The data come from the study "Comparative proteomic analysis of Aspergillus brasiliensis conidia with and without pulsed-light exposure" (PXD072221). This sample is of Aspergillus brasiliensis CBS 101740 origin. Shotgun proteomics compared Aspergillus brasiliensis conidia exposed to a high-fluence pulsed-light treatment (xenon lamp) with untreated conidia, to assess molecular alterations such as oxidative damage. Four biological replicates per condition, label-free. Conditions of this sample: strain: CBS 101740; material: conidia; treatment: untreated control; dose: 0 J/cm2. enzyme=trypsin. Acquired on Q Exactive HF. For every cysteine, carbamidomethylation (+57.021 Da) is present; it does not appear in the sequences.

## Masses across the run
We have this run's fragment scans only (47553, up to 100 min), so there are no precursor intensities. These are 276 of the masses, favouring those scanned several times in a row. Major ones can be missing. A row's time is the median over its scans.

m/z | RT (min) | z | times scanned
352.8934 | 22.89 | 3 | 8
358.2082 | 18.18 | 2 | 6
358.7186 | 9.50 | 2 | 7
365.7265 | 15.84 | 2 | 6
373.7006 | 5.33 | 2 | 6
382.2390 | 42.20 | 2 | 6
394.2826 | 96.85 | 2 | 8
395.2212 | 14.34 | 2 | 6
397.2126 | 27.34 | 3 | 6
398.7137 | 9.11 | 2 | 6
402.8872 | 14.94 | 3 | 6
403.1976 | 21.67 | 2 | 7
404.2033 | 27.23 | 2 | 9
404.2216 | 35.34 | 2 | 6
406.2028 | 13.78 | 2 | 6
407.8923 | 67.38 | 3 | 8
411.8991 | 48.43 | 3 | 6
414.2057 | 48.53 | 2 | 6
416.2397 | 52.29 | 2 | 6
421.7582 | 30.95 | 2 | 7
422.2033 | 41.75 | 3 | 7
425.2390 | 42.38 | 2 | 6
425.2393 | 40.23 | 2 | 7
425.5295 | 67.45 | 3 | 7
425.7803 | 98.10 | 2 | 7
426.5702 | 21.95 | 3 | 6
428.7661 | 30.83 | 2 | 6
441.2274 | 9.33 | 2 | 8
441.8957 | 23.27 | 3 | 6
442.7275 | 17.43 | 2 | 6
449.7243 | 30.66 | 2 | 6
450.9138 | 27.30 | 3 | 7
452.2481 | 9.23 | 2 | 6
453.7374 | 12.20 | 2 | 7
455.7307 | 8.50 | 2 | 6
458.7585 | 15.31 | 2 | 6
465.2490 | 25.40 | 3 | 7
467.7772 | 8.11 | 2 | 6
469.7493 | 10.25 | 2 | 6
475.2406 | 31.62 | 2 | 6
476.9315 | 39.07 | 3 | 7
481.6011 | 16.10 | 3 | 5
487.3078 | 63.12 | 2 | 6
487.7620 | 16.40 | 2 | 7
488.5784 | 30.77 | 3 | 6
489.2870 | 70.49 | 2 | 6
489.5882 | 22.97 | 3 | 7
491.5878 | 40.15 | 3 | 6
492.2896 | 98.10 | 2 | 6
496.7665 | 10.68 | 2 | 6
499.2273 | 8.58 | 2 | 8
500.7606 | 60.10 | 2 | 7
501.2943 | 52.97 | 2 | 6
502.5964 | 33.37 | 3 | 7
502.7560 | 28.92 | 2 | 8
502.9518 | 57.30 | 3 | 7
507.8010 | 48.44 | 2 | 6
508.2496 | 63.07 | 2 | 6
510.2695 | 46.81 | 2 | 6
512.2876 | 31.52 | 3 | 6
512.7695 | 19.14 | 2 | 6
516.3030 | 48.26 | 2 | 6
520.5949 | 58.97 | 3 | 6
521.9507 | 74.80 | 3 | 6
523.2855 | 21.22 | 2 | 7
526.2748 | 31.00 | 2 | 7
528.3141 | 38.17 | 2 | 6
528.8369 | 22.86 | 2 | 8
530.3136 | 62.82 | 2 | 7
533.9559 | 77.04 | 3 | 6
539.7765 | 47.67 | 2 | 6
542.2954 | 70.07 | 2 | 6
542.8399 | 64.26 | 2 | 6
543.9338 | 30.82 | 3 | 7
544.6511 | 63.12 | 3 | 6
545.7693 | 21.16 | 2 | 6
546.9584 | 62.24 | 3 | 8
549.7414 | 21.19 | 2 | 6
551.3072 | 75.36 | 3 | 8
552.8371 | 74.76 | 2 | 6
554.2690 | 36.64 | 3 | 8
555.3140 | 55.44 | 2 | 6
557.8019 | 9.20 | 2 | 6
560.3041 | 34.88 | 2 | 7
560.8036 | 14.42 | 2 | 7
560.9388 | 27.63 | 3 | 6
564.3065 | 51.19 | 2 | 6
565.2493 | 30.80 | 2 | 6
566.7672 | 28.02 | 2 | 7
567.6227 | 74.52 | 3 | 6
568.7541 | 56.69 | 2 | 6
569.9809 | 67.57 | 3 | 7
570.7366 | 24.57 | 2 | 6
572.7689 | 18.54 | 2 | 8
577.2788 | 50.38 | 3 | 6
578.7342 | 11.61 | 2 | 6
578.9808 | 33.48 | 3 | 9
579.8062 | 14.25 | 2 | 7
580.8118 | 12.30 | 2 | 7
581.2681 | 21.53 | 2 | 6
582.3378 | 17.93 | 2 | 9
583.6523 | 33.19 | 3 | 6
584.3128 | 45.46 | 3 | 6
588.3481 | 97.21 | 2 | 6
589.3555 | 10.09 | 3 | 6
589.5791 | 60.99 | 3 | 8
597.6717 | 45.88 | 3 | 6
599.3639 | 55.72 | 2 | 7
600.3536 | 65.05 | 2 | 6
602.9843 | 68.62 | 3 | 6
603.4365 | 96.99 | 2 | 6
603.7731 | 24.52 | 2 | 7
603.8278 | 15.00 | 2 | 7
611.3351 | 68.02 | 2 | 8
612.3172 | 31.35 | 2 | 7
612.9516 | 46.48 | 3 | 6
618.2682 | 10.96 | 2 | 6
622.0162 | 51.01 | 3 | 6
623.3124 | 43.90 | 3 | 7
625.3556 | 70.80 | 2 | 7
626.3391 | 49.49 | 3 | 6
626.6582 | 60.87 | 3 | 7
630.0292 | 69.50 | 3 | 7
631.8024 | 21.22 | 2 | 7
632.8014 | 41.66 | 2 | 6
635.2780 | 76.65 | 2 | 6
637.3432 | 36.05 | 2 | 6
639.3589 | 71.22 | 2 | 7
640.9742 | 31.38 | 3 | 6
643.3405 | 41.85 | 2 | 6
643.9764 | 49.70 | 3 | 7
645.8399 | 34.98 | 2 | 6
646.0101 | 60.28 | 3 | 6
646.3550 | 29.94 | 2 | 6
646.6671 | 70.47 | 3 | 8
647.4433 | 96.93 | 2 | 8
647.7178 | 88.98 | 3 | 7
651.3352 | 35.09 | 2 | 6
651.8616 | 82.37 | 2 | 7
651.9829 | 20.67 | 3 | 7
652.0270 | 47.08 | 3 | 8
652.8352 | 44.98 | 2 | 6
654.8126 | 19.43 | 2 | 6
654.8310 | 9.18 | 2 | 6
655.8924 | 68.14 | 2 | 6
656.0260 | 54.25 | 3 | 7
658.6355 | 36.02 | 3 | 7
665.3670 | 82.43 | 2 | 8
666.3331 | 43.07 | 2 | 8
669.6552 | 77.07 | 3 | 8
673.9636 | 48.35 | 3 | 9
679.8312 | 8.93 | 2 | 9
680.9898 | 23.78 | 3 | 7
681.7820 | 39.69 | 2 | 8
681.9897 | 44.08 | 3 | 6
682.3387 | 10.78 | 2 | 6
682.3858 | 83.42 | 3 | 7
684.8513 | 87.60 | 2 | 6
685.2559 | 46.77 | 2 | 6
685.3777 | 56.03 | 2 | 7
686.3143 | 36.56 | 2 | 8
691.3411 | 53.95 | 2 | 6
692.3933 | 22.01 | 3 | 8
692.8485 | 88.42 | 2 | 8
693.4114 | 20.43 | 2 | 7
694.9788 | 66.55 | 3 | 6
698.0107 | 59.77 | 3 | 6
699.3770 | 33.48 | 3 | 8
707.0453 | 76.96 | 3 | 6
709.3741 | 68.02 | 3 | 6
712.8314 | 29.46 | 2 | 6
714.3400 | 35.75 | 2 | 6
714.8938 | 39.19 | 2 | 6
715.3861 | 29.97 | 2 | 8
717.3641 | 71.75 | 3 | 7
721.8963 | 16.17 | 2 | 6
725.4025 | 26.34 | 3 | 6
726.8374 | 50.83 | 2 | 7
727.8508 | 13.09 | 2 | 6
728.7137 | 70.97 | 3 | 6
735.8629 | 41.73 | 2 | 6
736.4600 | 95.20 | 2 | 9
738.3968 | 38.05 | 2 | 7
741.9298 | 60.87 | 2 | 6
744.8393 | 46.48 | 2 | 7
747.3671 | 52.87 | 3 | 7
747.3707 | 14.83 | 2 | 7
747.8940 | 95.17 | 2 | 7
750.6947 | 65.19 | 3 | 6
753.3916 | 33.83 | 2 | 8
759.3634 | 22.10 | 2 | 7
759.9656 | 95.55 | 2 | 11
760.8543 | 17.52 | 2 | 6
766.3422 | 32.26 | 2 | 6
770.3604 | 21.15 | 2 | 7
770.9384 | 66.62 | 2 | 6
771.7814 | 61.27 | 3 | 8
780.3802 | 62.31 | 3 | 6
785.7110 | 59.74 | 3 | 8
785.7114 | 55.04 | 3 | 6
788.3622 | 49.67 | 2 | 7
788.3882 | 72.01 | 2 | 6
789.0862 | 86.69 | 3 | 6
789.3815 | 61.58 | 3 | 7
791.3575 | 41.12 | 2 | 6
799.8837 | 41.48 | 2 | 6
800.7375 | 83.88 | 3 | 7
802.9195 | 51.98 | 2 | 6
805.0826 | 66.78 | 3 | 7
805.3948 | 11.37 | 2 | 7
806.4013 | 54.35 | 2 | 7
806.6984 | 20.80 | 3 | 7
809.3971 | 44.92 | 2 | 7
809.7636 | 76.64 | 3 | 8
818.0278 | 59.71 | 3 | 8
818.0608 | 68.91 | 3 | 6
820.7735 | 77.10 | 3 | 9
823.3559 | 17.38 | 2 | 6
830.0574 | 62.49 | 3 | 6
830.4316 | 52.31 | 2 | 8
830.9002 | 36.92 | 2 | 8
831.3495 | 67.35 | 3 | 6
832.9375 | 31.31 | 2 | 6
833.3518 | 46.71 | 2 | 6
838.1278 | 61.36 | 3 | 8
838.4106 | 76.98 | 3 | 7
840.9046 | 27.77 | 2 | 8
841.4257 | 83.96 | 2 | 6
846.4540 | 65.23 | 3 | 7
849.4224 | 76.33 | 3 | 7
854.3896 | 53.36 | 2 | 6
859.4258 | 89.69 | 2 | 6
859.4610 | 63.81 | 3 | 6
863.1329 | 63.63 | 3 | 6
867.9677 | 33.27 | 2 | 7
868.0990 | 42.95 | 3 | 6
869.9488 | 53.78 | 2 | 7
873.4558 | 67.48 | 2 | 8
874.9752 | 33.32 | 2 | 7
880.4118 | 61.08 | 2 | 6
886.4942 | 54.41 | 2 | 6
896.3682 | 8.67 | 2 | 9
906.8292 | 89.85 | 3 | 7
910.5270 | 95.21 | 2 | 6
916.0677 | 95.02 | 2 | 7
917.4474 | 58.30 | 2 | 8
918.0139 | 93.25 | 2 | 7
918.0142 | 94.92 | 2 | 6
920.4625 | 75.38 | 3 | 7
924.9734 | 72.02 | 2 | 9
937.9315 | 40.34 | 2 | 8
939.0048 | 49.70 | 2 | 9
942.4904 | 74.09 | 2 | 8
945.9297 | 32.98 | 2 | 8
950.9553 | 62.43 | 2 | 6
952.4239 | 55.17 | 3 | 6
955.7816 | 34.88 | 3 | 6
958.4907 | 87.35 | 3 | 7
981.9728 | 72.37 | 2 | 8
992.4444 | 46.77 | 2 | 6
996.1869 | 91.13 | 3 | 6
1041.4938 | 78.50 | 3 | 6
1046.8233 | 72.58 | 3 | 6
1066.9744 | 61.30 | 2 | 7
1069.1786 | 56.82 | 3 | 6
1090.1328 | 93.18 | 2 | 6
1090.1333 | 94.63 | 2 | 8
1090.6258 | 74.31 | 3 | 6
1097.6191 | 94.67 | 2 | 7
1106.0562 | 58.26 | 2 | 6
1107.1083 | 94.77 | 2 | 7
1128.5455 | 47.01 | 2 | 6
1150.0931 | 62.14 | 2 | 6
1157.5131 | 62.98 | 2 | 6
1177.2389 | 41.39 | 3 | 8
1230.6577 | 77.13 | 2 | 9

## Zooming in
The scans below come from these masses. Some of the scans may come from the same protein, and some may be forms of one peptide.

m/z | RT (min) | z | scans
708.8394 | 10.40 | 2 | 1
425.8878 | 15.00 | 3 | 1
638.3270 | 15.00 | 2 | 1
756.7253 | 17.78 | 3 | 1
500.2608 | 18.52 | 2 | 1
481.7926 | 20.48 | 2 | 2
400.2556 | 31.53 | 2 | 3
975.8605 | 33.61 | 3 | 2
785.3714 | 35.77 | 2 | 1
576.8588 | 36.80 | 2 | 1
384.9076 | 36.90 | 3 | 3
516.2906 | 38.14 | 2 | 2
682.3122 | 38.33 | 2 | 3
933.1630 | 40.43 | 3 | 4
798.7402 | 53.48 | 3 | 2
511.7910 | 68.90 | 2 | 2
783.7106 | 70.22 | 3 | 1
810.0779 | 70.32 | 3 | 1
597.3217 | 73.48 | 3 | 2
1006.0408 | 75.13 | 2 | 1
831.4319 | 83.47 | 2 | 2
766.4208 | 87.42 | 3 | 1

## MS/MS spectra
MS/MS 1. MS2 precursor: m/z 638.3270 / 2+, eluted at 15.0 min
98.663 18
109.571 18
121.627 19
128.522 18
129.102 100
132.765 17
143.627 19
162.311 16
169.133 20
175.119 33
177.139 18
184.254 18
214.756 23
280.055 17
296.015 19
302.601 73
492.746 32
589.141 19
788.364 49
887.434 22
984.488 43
First choice: KYPVDYTPHR
Conf.: probable, 90%
Explained peaks: [(175.12, "y1"), (492.75, "y8^2"), (788.36, "y6"), (887.43, "y7"), (984.49, "y8")]

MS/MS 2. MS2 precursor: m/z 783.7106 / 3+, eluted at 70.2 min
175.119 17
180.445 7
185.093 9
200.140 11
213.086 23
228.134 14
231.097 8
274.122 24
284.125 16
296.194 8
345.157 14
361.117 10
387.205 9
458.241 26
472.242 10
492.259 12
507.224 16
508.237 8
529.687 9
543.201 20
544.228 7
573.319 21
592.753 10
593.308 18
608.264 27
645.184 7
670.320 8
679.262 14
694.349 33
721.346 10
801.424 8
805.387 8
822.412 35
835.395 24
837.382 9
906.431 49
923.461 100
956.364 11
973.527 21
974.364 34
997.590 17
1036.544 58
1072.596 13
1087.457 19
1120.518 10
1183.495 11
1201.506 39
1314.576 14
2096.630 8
First choice: ICLAITEPDAGSDVANLTCEAK picked at isotope +1
Conf.: probable, 90%
Explained peaks: [(200.14, "y2-H2O"), (274.12, "b2"), (284.13, "PDA internal"), (345.16, "CLA internal"), (361.12, "CEA internal"), (387.21, "b3"), (458.24, "b4"), (507.22, "y4"), (543.20, "PDAGSD internal"), (608.26, "y5"), (721.35, "y6"), (801.42, "b7"), (835.40, "y7"), (906.43, "y8"), (1120.52, "y10")]

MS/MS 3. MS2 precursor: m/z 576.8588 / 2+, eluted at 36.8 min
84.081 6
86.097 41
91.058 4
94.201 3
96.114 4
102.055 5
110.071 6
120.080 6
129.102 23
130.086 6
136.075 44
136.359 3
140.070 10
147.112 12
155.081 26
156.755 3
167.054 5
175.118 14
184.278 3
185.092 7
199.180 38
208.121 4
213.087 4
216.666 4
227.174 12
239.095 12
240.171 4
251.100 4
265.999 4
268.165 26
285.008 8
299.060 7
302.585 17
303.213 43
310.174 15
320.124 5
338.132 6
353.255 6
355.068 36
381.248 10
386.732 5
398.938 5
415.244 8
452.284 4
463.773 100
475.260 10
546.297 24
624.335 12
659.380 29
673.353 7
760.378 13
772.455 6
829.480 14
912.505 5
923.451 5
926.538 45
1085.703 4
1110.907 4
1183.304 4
First choice: ILPGILAGDKR
Conf.: secure, 99%
Explained peaks: [(84.08, "imm K-NH3"), (86.10, "imm L/I"), (155.08, "PG internal"), (175.12, "y1"), (199.18, "a2"), (227.17, "b2"), (268.17, "LPG internal"), (303.21, "y2"), (353.26, "a4"), (381.25, "b4"), (386.73, "y7^2"), (415.24, "y8^2"), (452.28, "PGILA internal"), (463.77, "y9^2"), (475.26, "y4"), (546.30, "y5"), (659.38, "y6"), (829.48, "y8"), (926.54, "y9")]

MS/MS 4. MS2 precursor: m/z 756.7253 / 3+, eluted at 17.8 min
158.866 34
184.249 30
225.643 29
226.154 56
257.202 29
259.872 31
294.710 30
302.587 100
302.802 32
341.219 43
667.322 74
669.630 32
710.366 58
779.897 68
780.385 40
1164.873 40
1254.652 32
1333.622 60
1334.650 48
First choice: no reliable match

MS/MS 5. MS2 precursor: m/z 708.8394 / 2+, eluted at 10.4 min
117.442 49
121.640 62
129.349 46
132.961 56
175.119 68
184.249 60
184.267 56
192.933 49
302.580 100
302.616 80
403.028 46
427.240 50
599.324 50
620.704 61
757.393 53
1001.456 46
First choice: ALGSSDESAHSSIR
Conf.: probable, 90%
Explained peaks: [(175.12, "y1"), (599.32, "y5"), (757.39, "y7"), (1001.46, "y9")]

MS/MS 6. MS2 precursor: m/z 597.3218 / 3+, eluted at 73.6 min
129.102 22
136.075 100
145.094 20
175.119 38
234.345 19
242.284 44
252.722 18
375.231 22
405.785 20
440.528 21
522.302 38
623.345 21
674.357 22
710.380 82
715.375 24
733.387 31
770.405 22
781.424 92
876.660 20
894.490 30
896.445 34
First choice: KEAFLGSYLASTFSLR
Conf.: secure, 99%
Explained peaks: [(136.08, "imm Y"), (175.12, "y1"), (375.23, "y3"), (522.30, "y4"), (623.35, "y5"), (710.38, "y6"), (715.38, "b7-H2O"), (733.39, "b7"), (781.42, "y7"), (894.49, "y8"), (896.45, "b8")]

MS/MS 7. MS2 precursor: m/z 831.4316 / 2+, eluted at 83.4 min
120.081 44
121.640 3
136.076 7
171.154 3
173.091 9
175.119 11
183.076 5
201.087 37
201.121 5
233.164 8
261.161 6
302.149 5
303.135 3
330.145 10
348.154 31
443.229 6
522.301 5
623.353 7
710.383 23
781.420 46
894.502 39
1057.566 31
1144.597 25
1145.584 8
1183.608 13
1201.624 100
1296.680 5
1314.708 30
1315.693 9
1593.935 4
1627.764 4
Relative to scan 6, this peptide measures about 128.09 Da lighter. Recurring here: scan 6's y1, y4, y5, y6, y7 and y8.
First choice: EAFLGSYLASTFSLR
Conf.: secure, 99%
Explained peaks: [(120.08, "imm F"), (136.08, "imm Y"), (173.09, "a2"), (175.12, "y1"), (183.08, "b2-H2O"), (201.09, "b2"), (201.12, "SL internal"), (233.16, "FL-CO internal"), (261.16, "FL internal"), (330.15, "b3-H2O"), (348.15, "b3"), (443.23, "b4-H2O"), (522.30, "y4"), (623.35, "y5"), (710.38, "y6"), (781.42, "y7"), (894.50, "y8"), (1057.57, "y9"), (1144.60, "y10"), (1183.61, "y11-H2O"), (1201.62, "y11"), (1314.71, "y12")]

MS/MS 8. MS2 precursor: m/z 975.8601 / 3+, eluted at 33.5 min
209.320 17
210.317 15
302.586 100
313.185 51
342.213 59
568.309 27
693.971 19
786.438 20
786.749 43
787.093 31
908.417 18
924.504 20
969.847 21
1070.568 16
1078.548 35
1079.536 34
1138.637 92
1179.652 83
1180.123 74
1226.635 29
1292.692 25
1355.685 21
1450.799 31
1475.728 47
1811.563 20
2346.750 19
First choice: KAAAPEPPASSAPATQPSKPLAAPVDVASAK
Conf.: uncertain, 60%
Explained peaks: [(313.19, "PSK internal"), (342.21, "b4"), (568.31, "b6"), (786.44, "y8"), (924.50, "y19^2"), (969.85, "prec-H2O^3"), (1070.57, "b23^2"), (1078.55, "b12"), (1138.64, "y12"), (1179.65, "y25^2"), (1292.69, "y27^2"), (1450.80, "y15"), (1475.73, "b16")]

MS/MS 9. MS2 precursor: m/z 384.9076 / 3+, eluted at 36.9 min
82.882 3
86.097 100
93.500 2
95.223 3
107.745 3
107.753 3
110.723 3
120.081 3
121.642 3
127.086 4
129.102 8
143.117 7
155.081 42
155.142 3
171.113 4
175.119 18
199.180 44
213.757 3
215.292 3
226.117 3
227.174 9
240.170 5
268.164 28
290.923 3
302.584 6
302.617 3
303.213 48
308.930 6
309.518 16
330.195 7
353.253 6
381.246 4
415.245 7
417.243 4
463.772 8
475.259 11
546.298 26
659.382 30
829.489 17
The same neutral mass as scan 3, in a different charge state and at about the same time. Recurring here: that scan's y1, y2, y4, y5, y6, y8, y8^2 and y9^2.
First choice: ILPGILAGDKR
Conf.: secure, 99%
Explained peaks: [(86.10, "imm L/I"), (127.09, "PG-CO internal"), (143.12, "GI-CO internal"), (155.08, "PG internal"), (171.11, "GI internal"), (175.12, "y1"), (199.18, "a2"), (227.17, "b2"), (268.16, "LPG internal"), (303.21, "y2"), (309.52, "y9^3"), (330.20, "y6^2"), (353.25, "a4"), (381.25, "b4"), (415.25, "y8^2"), (463.77, "y9^2"), (475.26, "y4"), (546.30, "y5"), (659.38, "y6"), (829.49, "y8")]

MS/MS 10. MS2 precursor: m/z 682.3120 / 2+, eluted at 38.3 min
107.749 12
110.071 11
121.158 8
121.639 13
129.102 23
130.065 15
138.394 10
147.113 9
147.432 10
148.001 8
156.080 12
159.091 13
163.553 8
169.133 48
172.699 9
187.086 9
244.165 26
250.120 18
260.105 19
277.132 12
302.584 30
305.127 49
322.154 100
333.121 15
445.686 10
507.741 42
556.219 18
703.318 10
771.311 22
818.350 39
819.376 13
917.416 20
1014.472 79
First choice: WYPVDDESQPK
Conf.: secure, 99%
Explained peaks: [(129.10, "y1-H2O"), (147.11, "y1"), (159.09, "imm W"), (244.17, "y2"), (322.15, "a2"), (507.74, "y9^2"), (556.22, "PVDDE internal"), (703.32, "y6"), (818.35, "y7"), (917.42, "y8"), (1014.47, "y9")]

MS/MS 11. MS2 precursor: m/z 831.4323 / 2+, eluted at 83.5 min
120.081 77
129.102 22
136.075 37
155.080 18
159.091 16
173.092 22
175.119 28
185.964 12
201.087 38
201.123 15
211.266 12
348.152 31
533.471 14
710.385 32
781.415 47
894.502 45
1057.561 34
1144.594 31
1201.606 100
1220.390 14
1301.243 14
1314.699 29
Same precursor as scan 7 and at about the same time. The peaks in common include that scan's y1, y6, y7, y8, y9, y10, y11 and y12.
First choice: EAFLGSYLASTFSLR
Conf.: secure, 99%
Explained peaks: [(120.08, "imm F"), (136.08, "imm Y"), (173.09, "a2"), (175.12, "y1"), (201.09, "b2"), (201.12, "SL internal"), (348.15, "b3"), (710.39, "y6"), (781.42, "y7"), (894.50, "y8"), (1057.56, "y9"), (1144.59, "y10"), (1201.61, "y11"), (1314.70, "y12")]

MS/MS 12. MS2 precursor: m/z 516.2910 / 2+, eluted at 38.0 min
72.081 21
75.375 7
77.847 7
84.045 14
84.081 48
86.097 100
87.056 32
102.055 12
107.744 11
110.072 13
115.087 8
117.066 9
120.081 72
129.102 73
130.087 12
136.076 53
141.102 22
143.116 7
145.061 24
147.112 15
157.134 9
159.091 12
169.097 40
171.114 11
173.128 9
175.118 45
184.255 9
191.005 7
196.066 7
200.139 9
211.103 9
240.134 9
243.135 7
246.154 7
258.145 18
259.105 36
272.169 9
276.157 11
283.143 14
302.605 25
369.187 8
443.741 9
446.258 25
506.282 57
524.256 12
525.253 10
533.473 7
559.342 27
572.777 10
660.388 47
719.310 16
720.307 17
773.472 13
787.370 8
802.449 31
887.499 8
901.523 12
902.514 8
First choice: SGNLTLGLEK
Conf.: secure, 99%
Explained peaks: [(84.05, "imm E-H2O"), (84.08, "imm K-NH3"), (86.10, "imm L/I"), (87.06, "imm N"), (102.06, "imm E"), (117.07, "a2"), (129.10, "y1-H2O"), (130.09, "y1-NH3"), (145.06, "b2"), (147.11, "y1"), (258.15, "y2-H2O"), (259.11, "b3"), (276.16, "y2"), (446.26, "y4"), (559.34, "y5"), (660.39, "y6"), (773.47, "y7")]

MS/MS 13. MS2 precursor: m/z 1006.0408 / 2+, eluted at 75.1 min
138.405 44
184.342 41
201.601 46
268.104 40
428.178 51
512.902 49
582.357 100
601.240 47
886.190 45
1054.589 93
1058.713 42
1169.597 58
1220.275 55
First choice: IVSTADAAIDPIDFPVAPAK
Conf.: uncertain, 60%
Explained peaks: [(582.36, "y6"), (1054.59, "y10"), (1169.60, "y11")]

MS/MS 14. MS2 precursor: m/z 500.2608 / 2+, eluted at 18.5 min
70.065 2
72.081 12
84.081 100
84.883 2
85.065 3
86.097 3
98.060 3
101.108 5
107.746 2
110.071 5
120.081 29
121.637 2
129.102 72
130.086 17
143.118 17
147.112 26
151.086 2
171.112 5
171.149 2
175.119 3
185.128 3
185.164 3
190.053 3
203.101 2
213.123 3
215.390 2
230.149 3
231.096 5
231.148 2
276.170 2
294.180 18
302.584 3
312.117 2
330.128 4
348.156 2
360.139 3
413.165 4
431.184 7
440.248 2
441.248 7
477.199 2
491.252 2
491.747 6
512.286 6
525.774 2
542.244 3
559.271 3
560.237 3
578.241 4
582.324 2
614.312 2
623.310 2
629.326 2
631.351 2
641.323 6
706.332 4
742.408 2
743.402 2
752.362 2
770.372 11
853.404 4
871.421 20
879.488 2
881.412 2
First choice: KTEEAFFK
Conf.: secure, 99%
Explained peaks: [(84.08, "imm K-NH3"), (101.11, "a1"), (120.08, "imm F"), (129.10, "y1-H2O"), (130.09, "y1-NH3"), (147.11, "y1"), (213.12, "b2-NH3"), (230.15, "b2"), (276.17, "y2-H2O"), (294.18, "y2"), (312.12, "EEA-H2O internal"), (330.13, "EEA internal"), (348.16, "EAF internal"), (360.14, "TEE internal"), (441.25, "y3"), (477.20, "EEAF internal"), (491.25, "prec-H2O^2"), (491.75, "prec-NH3^2"), (512.29, "y4"), (542.24, "b5-NH3"), (559.27, "b5"), (641.32, "y5"), (706.33, "b6"), (752.36, "y6-H2O"), (770.37, "y6"), (853.40, "b7"), (871.42, "y7")]

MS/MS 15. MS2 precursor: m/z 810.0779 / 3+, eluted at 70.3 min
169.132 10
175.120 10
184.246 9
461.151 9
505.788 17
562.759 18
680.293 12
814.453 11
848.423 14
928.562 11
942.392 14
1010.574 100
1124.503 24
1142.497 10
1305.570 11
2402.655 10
First choice: HLQDEGFDVTYLPVQNNGLIR
Conf.: probable, 90%
Explained peaks: [(175.12, "y1"), (505.79, "y9^2"), (562.76, "b10-H2O^2"), (680.29, "b6"), (814.45, "y7"), (942.39, "b8"), (1010.57, "y9"), (1124.50, "b10-H2O"), (1142.50, "b10"), (1305.57, "b11")]

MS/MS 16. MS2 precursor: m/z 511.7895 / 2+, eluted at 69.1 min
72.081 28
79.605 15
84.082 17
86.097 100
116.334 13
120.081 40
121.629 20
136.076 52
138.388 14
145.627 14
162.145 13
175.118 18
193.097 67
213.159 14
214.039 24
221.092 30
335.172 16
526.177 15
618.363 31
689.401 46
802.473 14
First choice: GYLAGLLGMK
Conf.: probable, 90%
Explained peaks: [(84.08, "imm K-NH3"), (86.10, "imm L/I"), (136.08, "imm Y"), (193.10, "a2"), (221.09, "b2"), (335.17, "y3"), (618.36, "y6"), (689.40, "y7"), (802.47, "y8")]

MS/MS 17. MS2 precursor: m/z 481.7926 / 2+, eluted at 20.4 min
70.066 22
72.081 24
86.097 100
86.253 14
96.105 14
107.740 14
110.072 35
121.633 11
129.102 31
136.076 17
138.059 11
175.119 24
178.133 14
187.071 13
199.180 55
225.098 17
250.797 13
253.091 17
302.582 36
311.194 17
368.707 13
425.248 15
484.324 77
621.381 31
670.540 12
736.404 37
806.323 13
First choice: LIDHPVIR
Conf.: secure, 99%
Explained peaks: [(70.07, "imm P"), (72.08, "imm V"), (86.10, "imm L/I"), (110.07, "imm H"), (175.12, "y1"), (199.18, "a2"), (225.10, "DH-CO internal"), (253.09, "DH internal"), (311.19, "y5^2"), (368.71, "y6^2"), (425.25, "y7^2"), (484.32, "y4"), (621.38, "y5"), (736.40, "y6")]

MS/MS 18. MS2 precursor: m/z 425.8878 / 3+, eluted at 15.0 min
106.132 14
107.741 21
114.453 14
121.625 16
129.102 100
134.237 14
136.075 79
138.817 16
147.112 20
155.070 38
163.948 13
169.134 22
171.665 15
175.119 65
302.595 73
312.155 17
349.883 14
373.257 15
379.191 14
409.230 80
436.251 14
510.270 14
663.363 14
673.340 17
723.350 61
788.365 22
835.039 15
First choice: KYPVDYTPHR
Conf.: secure, 99%
Explained peaks: [(136.08, "imm Y"), (175.12, "y1"), (312.16, "PVD internal"), (409.23, "y3"), (673.34, "y5"), (788.37, "y6")]

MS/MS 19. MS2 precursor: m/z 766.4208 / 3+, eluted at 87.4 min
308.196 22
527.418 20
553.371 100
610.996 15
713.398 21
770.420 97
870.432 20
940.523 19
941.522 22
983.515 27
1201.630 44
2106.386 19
First choice: VGSGGLVWNLIGGFGIGCPPLVK
Conf.: probable, 90%
Explained peaks: [(308.20, "PPL internal"), (553.37, "y5"), (713.40, "y6"), (770.42, "y7"), (870.43, "b9"), (940.52, "y9"), (941.52, "y9+i"), (983.52, "b10"), (1201.63, "y12")]

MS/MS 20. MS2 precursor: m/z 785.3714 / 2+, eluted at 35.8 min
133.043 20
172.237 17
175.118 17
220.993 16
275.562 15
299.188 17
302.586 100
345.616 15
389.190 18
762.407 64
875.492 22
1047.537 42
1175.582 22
First choice: FSCQGDIGSGSVTVR
Conf.: probable, 90%
Explained peaks: [(133.04, "imm C(cam)"), (175.12, "y1"), (762.41, "y8"), (875.49, "y9"), (1047.54, "y11")]

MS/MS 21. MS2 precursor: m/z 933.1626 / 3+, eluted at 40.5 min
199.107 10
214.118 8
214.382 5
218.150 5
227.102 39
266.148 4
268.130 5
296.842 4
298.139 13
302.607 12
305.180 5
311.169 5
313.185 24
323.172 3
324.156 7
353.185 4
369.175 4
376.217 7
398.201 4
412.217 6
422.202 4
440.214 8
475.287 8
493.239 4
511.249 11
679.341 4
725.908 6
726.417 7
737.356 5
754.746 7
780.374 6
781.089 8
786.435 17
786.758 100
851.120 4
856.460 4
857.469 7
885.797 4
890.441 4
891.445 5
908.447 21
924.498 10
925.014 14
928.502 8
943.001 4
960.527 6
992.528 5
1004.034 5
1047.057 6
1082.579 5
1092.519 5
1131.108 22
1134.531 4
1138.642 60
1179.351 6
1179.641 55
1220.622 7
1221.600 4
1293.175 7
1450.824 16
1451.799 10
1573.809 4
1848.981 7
First choice: AAAPEPPASSAPATQPSKPLAAPVDVASAK
Conf.: secure, 99%
Explained peaks: [(214.12, "b3"), (218.15, "y2"), (266.15, "PPA internal"), (298.14, "APE internal"), (305.18, "y3"), (311.17, "b4"), (313.19, "PSK internal"), (324.16, "PEP internal"), (369.18, "AAPE internal"), (376.22, "y4"), (398.20, "PATQ internal"), (412.22, "a5"), (422.20, "b5-H2O"), (440.21, "b5"), (475.29, "y5"), (511.25, "PPASSA internal"), (725.91, "y15^2"), (786.44, "y8"), (857.47, "y9"), (885.80, "y28^3"), (924.50, "y19^2"), (928.50, "y10"), (1047.06, "y22^2"), (1082.58, "y23^2"), (1131.11, "y24^2"), (1138.64, "y12"), (1179.64, "y25^2"), (1450.82, "y15")]

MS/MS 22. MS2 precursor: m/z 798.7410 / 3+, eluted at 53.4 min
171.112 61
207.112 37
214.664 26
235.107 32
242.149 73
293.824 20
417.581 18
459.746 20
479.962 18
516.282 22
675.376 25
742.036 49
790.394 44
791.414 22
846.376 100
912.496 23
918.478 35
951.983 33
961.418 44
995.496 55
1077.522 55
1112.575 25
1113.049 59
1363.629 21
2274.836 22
First choice: AVAYSGLKEEDEALKDLQEASK
Conf.: probable, 90%
Explained peaks: [(171.11, "b2"), (207.11, "AY-CO internal"), (235.11, "AY internal"), (242.15, "b3"), (459.75, "y8^2"), (516.28, "y9^2"), (742.04, "y20^3"), (790.39, "y7"), (918.48, "y8"), (951.98, "y17^2"), (995.50, "y18^2"), (1363.63, "b13")]

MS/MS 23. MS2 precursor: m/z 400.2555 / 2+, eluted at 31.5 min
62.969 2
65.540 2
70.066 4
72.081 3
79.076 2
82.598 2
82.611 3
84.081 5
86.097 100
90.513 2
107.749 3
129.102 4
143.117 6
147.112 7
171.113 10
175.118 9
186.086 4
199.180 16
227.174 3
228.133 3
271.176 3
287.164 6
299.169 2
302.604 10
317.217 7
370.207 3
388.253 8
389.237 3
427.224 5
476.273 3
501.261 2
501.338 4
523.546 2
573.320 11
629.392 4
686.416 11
First choice: LGGAIAGLK
Conf.: secure, 99%
Explained peaks: [(84.08, "imm K-NH3"), (86.10, "imm L/I"), (129.10, "y1-H2O"), (143.12, "a2"), (147.11, "y1"), (171.11, "b2"), (186.09, "GGA internal"), (228.13, "b3"), (271.18, "a4"), (299.17, "b4"), (317.22, "y3"), (388.25, "y4"), (501.34, "y5"), (629.39, "y7"), (686.42, "y8")]

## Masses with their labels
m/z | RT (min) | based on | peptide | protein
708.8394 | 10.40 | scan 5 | ALGSSDESAHSSIR | cysteine desulfurase (A0A1L9UCV0)
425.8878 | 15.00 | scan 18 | KYPVDYTPHR | Cytochrome b5 heme-binding domain-containing protein (A0A1L9UHI3)
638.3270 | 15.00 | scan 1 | KYPVDYTPHR | Cytochrome b5 heme-binding domain-containing protein (A0A1L9UHI3)
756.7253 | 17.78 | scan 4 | unassigned | -
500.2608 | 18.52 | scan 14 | KTEEAFFK | 60S ribosomal protein L6 (A0A1L9UQ94)
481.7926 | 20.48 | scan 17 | LIDHPVIR | Cytochrome b5 heme-binding domain-containing protein (A0A1L9UHI3)
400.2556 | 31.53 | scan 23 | LGGAIAGLK | Cytochrome b5 heme-binding domain-containing protein (A0A1L9UHI3)
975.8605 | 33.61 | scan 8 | KAAAPEPPASSAPATQPSKPLAAPVDVASAK (uncertain) | Cytochrome b5 heme-binding domain-containing protein (A0A1L9UHI3), if the peptide is right
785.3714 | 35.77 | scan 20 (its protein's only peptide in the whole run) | FSCQGDIGSGSVTVR | DNA sliding clamp PCNA (A0A1L9UTZ1) (rests on one peptide)
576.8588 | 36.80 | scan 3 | ILPGILAGDKR | Cytochrome b5 heme-binding domain-containing protein (A0A1L9UHI3)
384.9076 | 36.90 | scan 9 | ILPGILAGDKR | Cytochrome b5 heme-binding domain-containing protein (A0A1L9UHI3)
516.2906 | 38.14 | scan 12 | SGNLTLGLEK | peptidylprolyl isomerase (A0A1L9ULU1)
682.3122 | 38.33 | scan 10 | WYPVDDESQPK | 60S ribosomal protein L6 (A0A1L9UQ94)
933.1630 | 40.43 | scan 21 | AAAPEPPASSAPATQPSKPLAAPVDVASAK | Cytochrome b5 heme-binding domain-containing protein (A0A1L9UHI3)
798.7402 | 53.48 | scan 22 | AVAYSGLKEEDEALKDLQEASK | peptidylprolyl isomerase (A0A1L9ULU1)
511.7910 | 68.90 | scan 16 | GYLAGLLGMK | Cytochrome b5 heme-binding domain-containing protein (A0A1L9UHI3)
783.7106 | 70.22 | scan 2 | ICLAITEPDAGSDVANLTCEAK picked at isotope +1 | Cytochrome b5 heme-binding domain-containing protein (A0A1L9UHI3)
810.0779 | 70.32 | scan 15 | HLQDEGFDVTYLPVQNNGLIR | cysteine desulfurase (A0A1L9UCV0)
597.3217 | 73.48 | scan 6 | KEAFLGSYLASTFSLR | 60S ribosomal protein L6 (A0A1L9UQ94)
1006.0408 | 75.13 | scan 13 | IVSTADAAIDPIDFPVAPAK (uncertain) | acetyl-CoA C-acetyltransferase (A0A1L9U9E8), if the peptide is right
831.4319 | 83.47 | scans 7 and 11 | EAFLGSYLASTFSLR | 60S ribosomal protein L6 (A0A1L9UQ94)
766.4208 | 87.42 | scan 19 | VGSGGLVWNLIGGFGIGCPPLVK | Cytochrome b5 heme-binding domain-containing protein (A0A1L9UHI3)

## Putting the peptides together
- Scans 1, 2, 3, 9, 16, 17, 18, 19, 21 and 23: 8 peptides of Cytochrome b5 heme-binding domain-containing protein (ASPBRDRAFT_126574, A0A1L9UHI3). These scans cover residues 82-111, 183-202, 226-248, 258-290, 423-430 and 466-474 of its 545 residues. Scan 8 may belong here too.
- Scans 5 and 15: 2 peptides of cysteine desulfurase (ASPBRDRAFT_280138, A0A1L9UCV0). These scans cover residues 224-244 and 452-465 of its 515 residues.
- Scans 6, 7, 10, 11 and 14: 4 peptides of 60S ribosomal protein L6 (ASPBRDRAFT_64478, A0A1L9UQ94). These scans cover residues 29-39, 139-146 and 177-192 of its 202 residues.
- Scans 12 and 22: 2 peptides of peptidylprolyl isomerase (ASPBRDRAFT_548344, A0A1L9ULU1). These scans cover residues 229-238 and 317-338 of its 373 residues.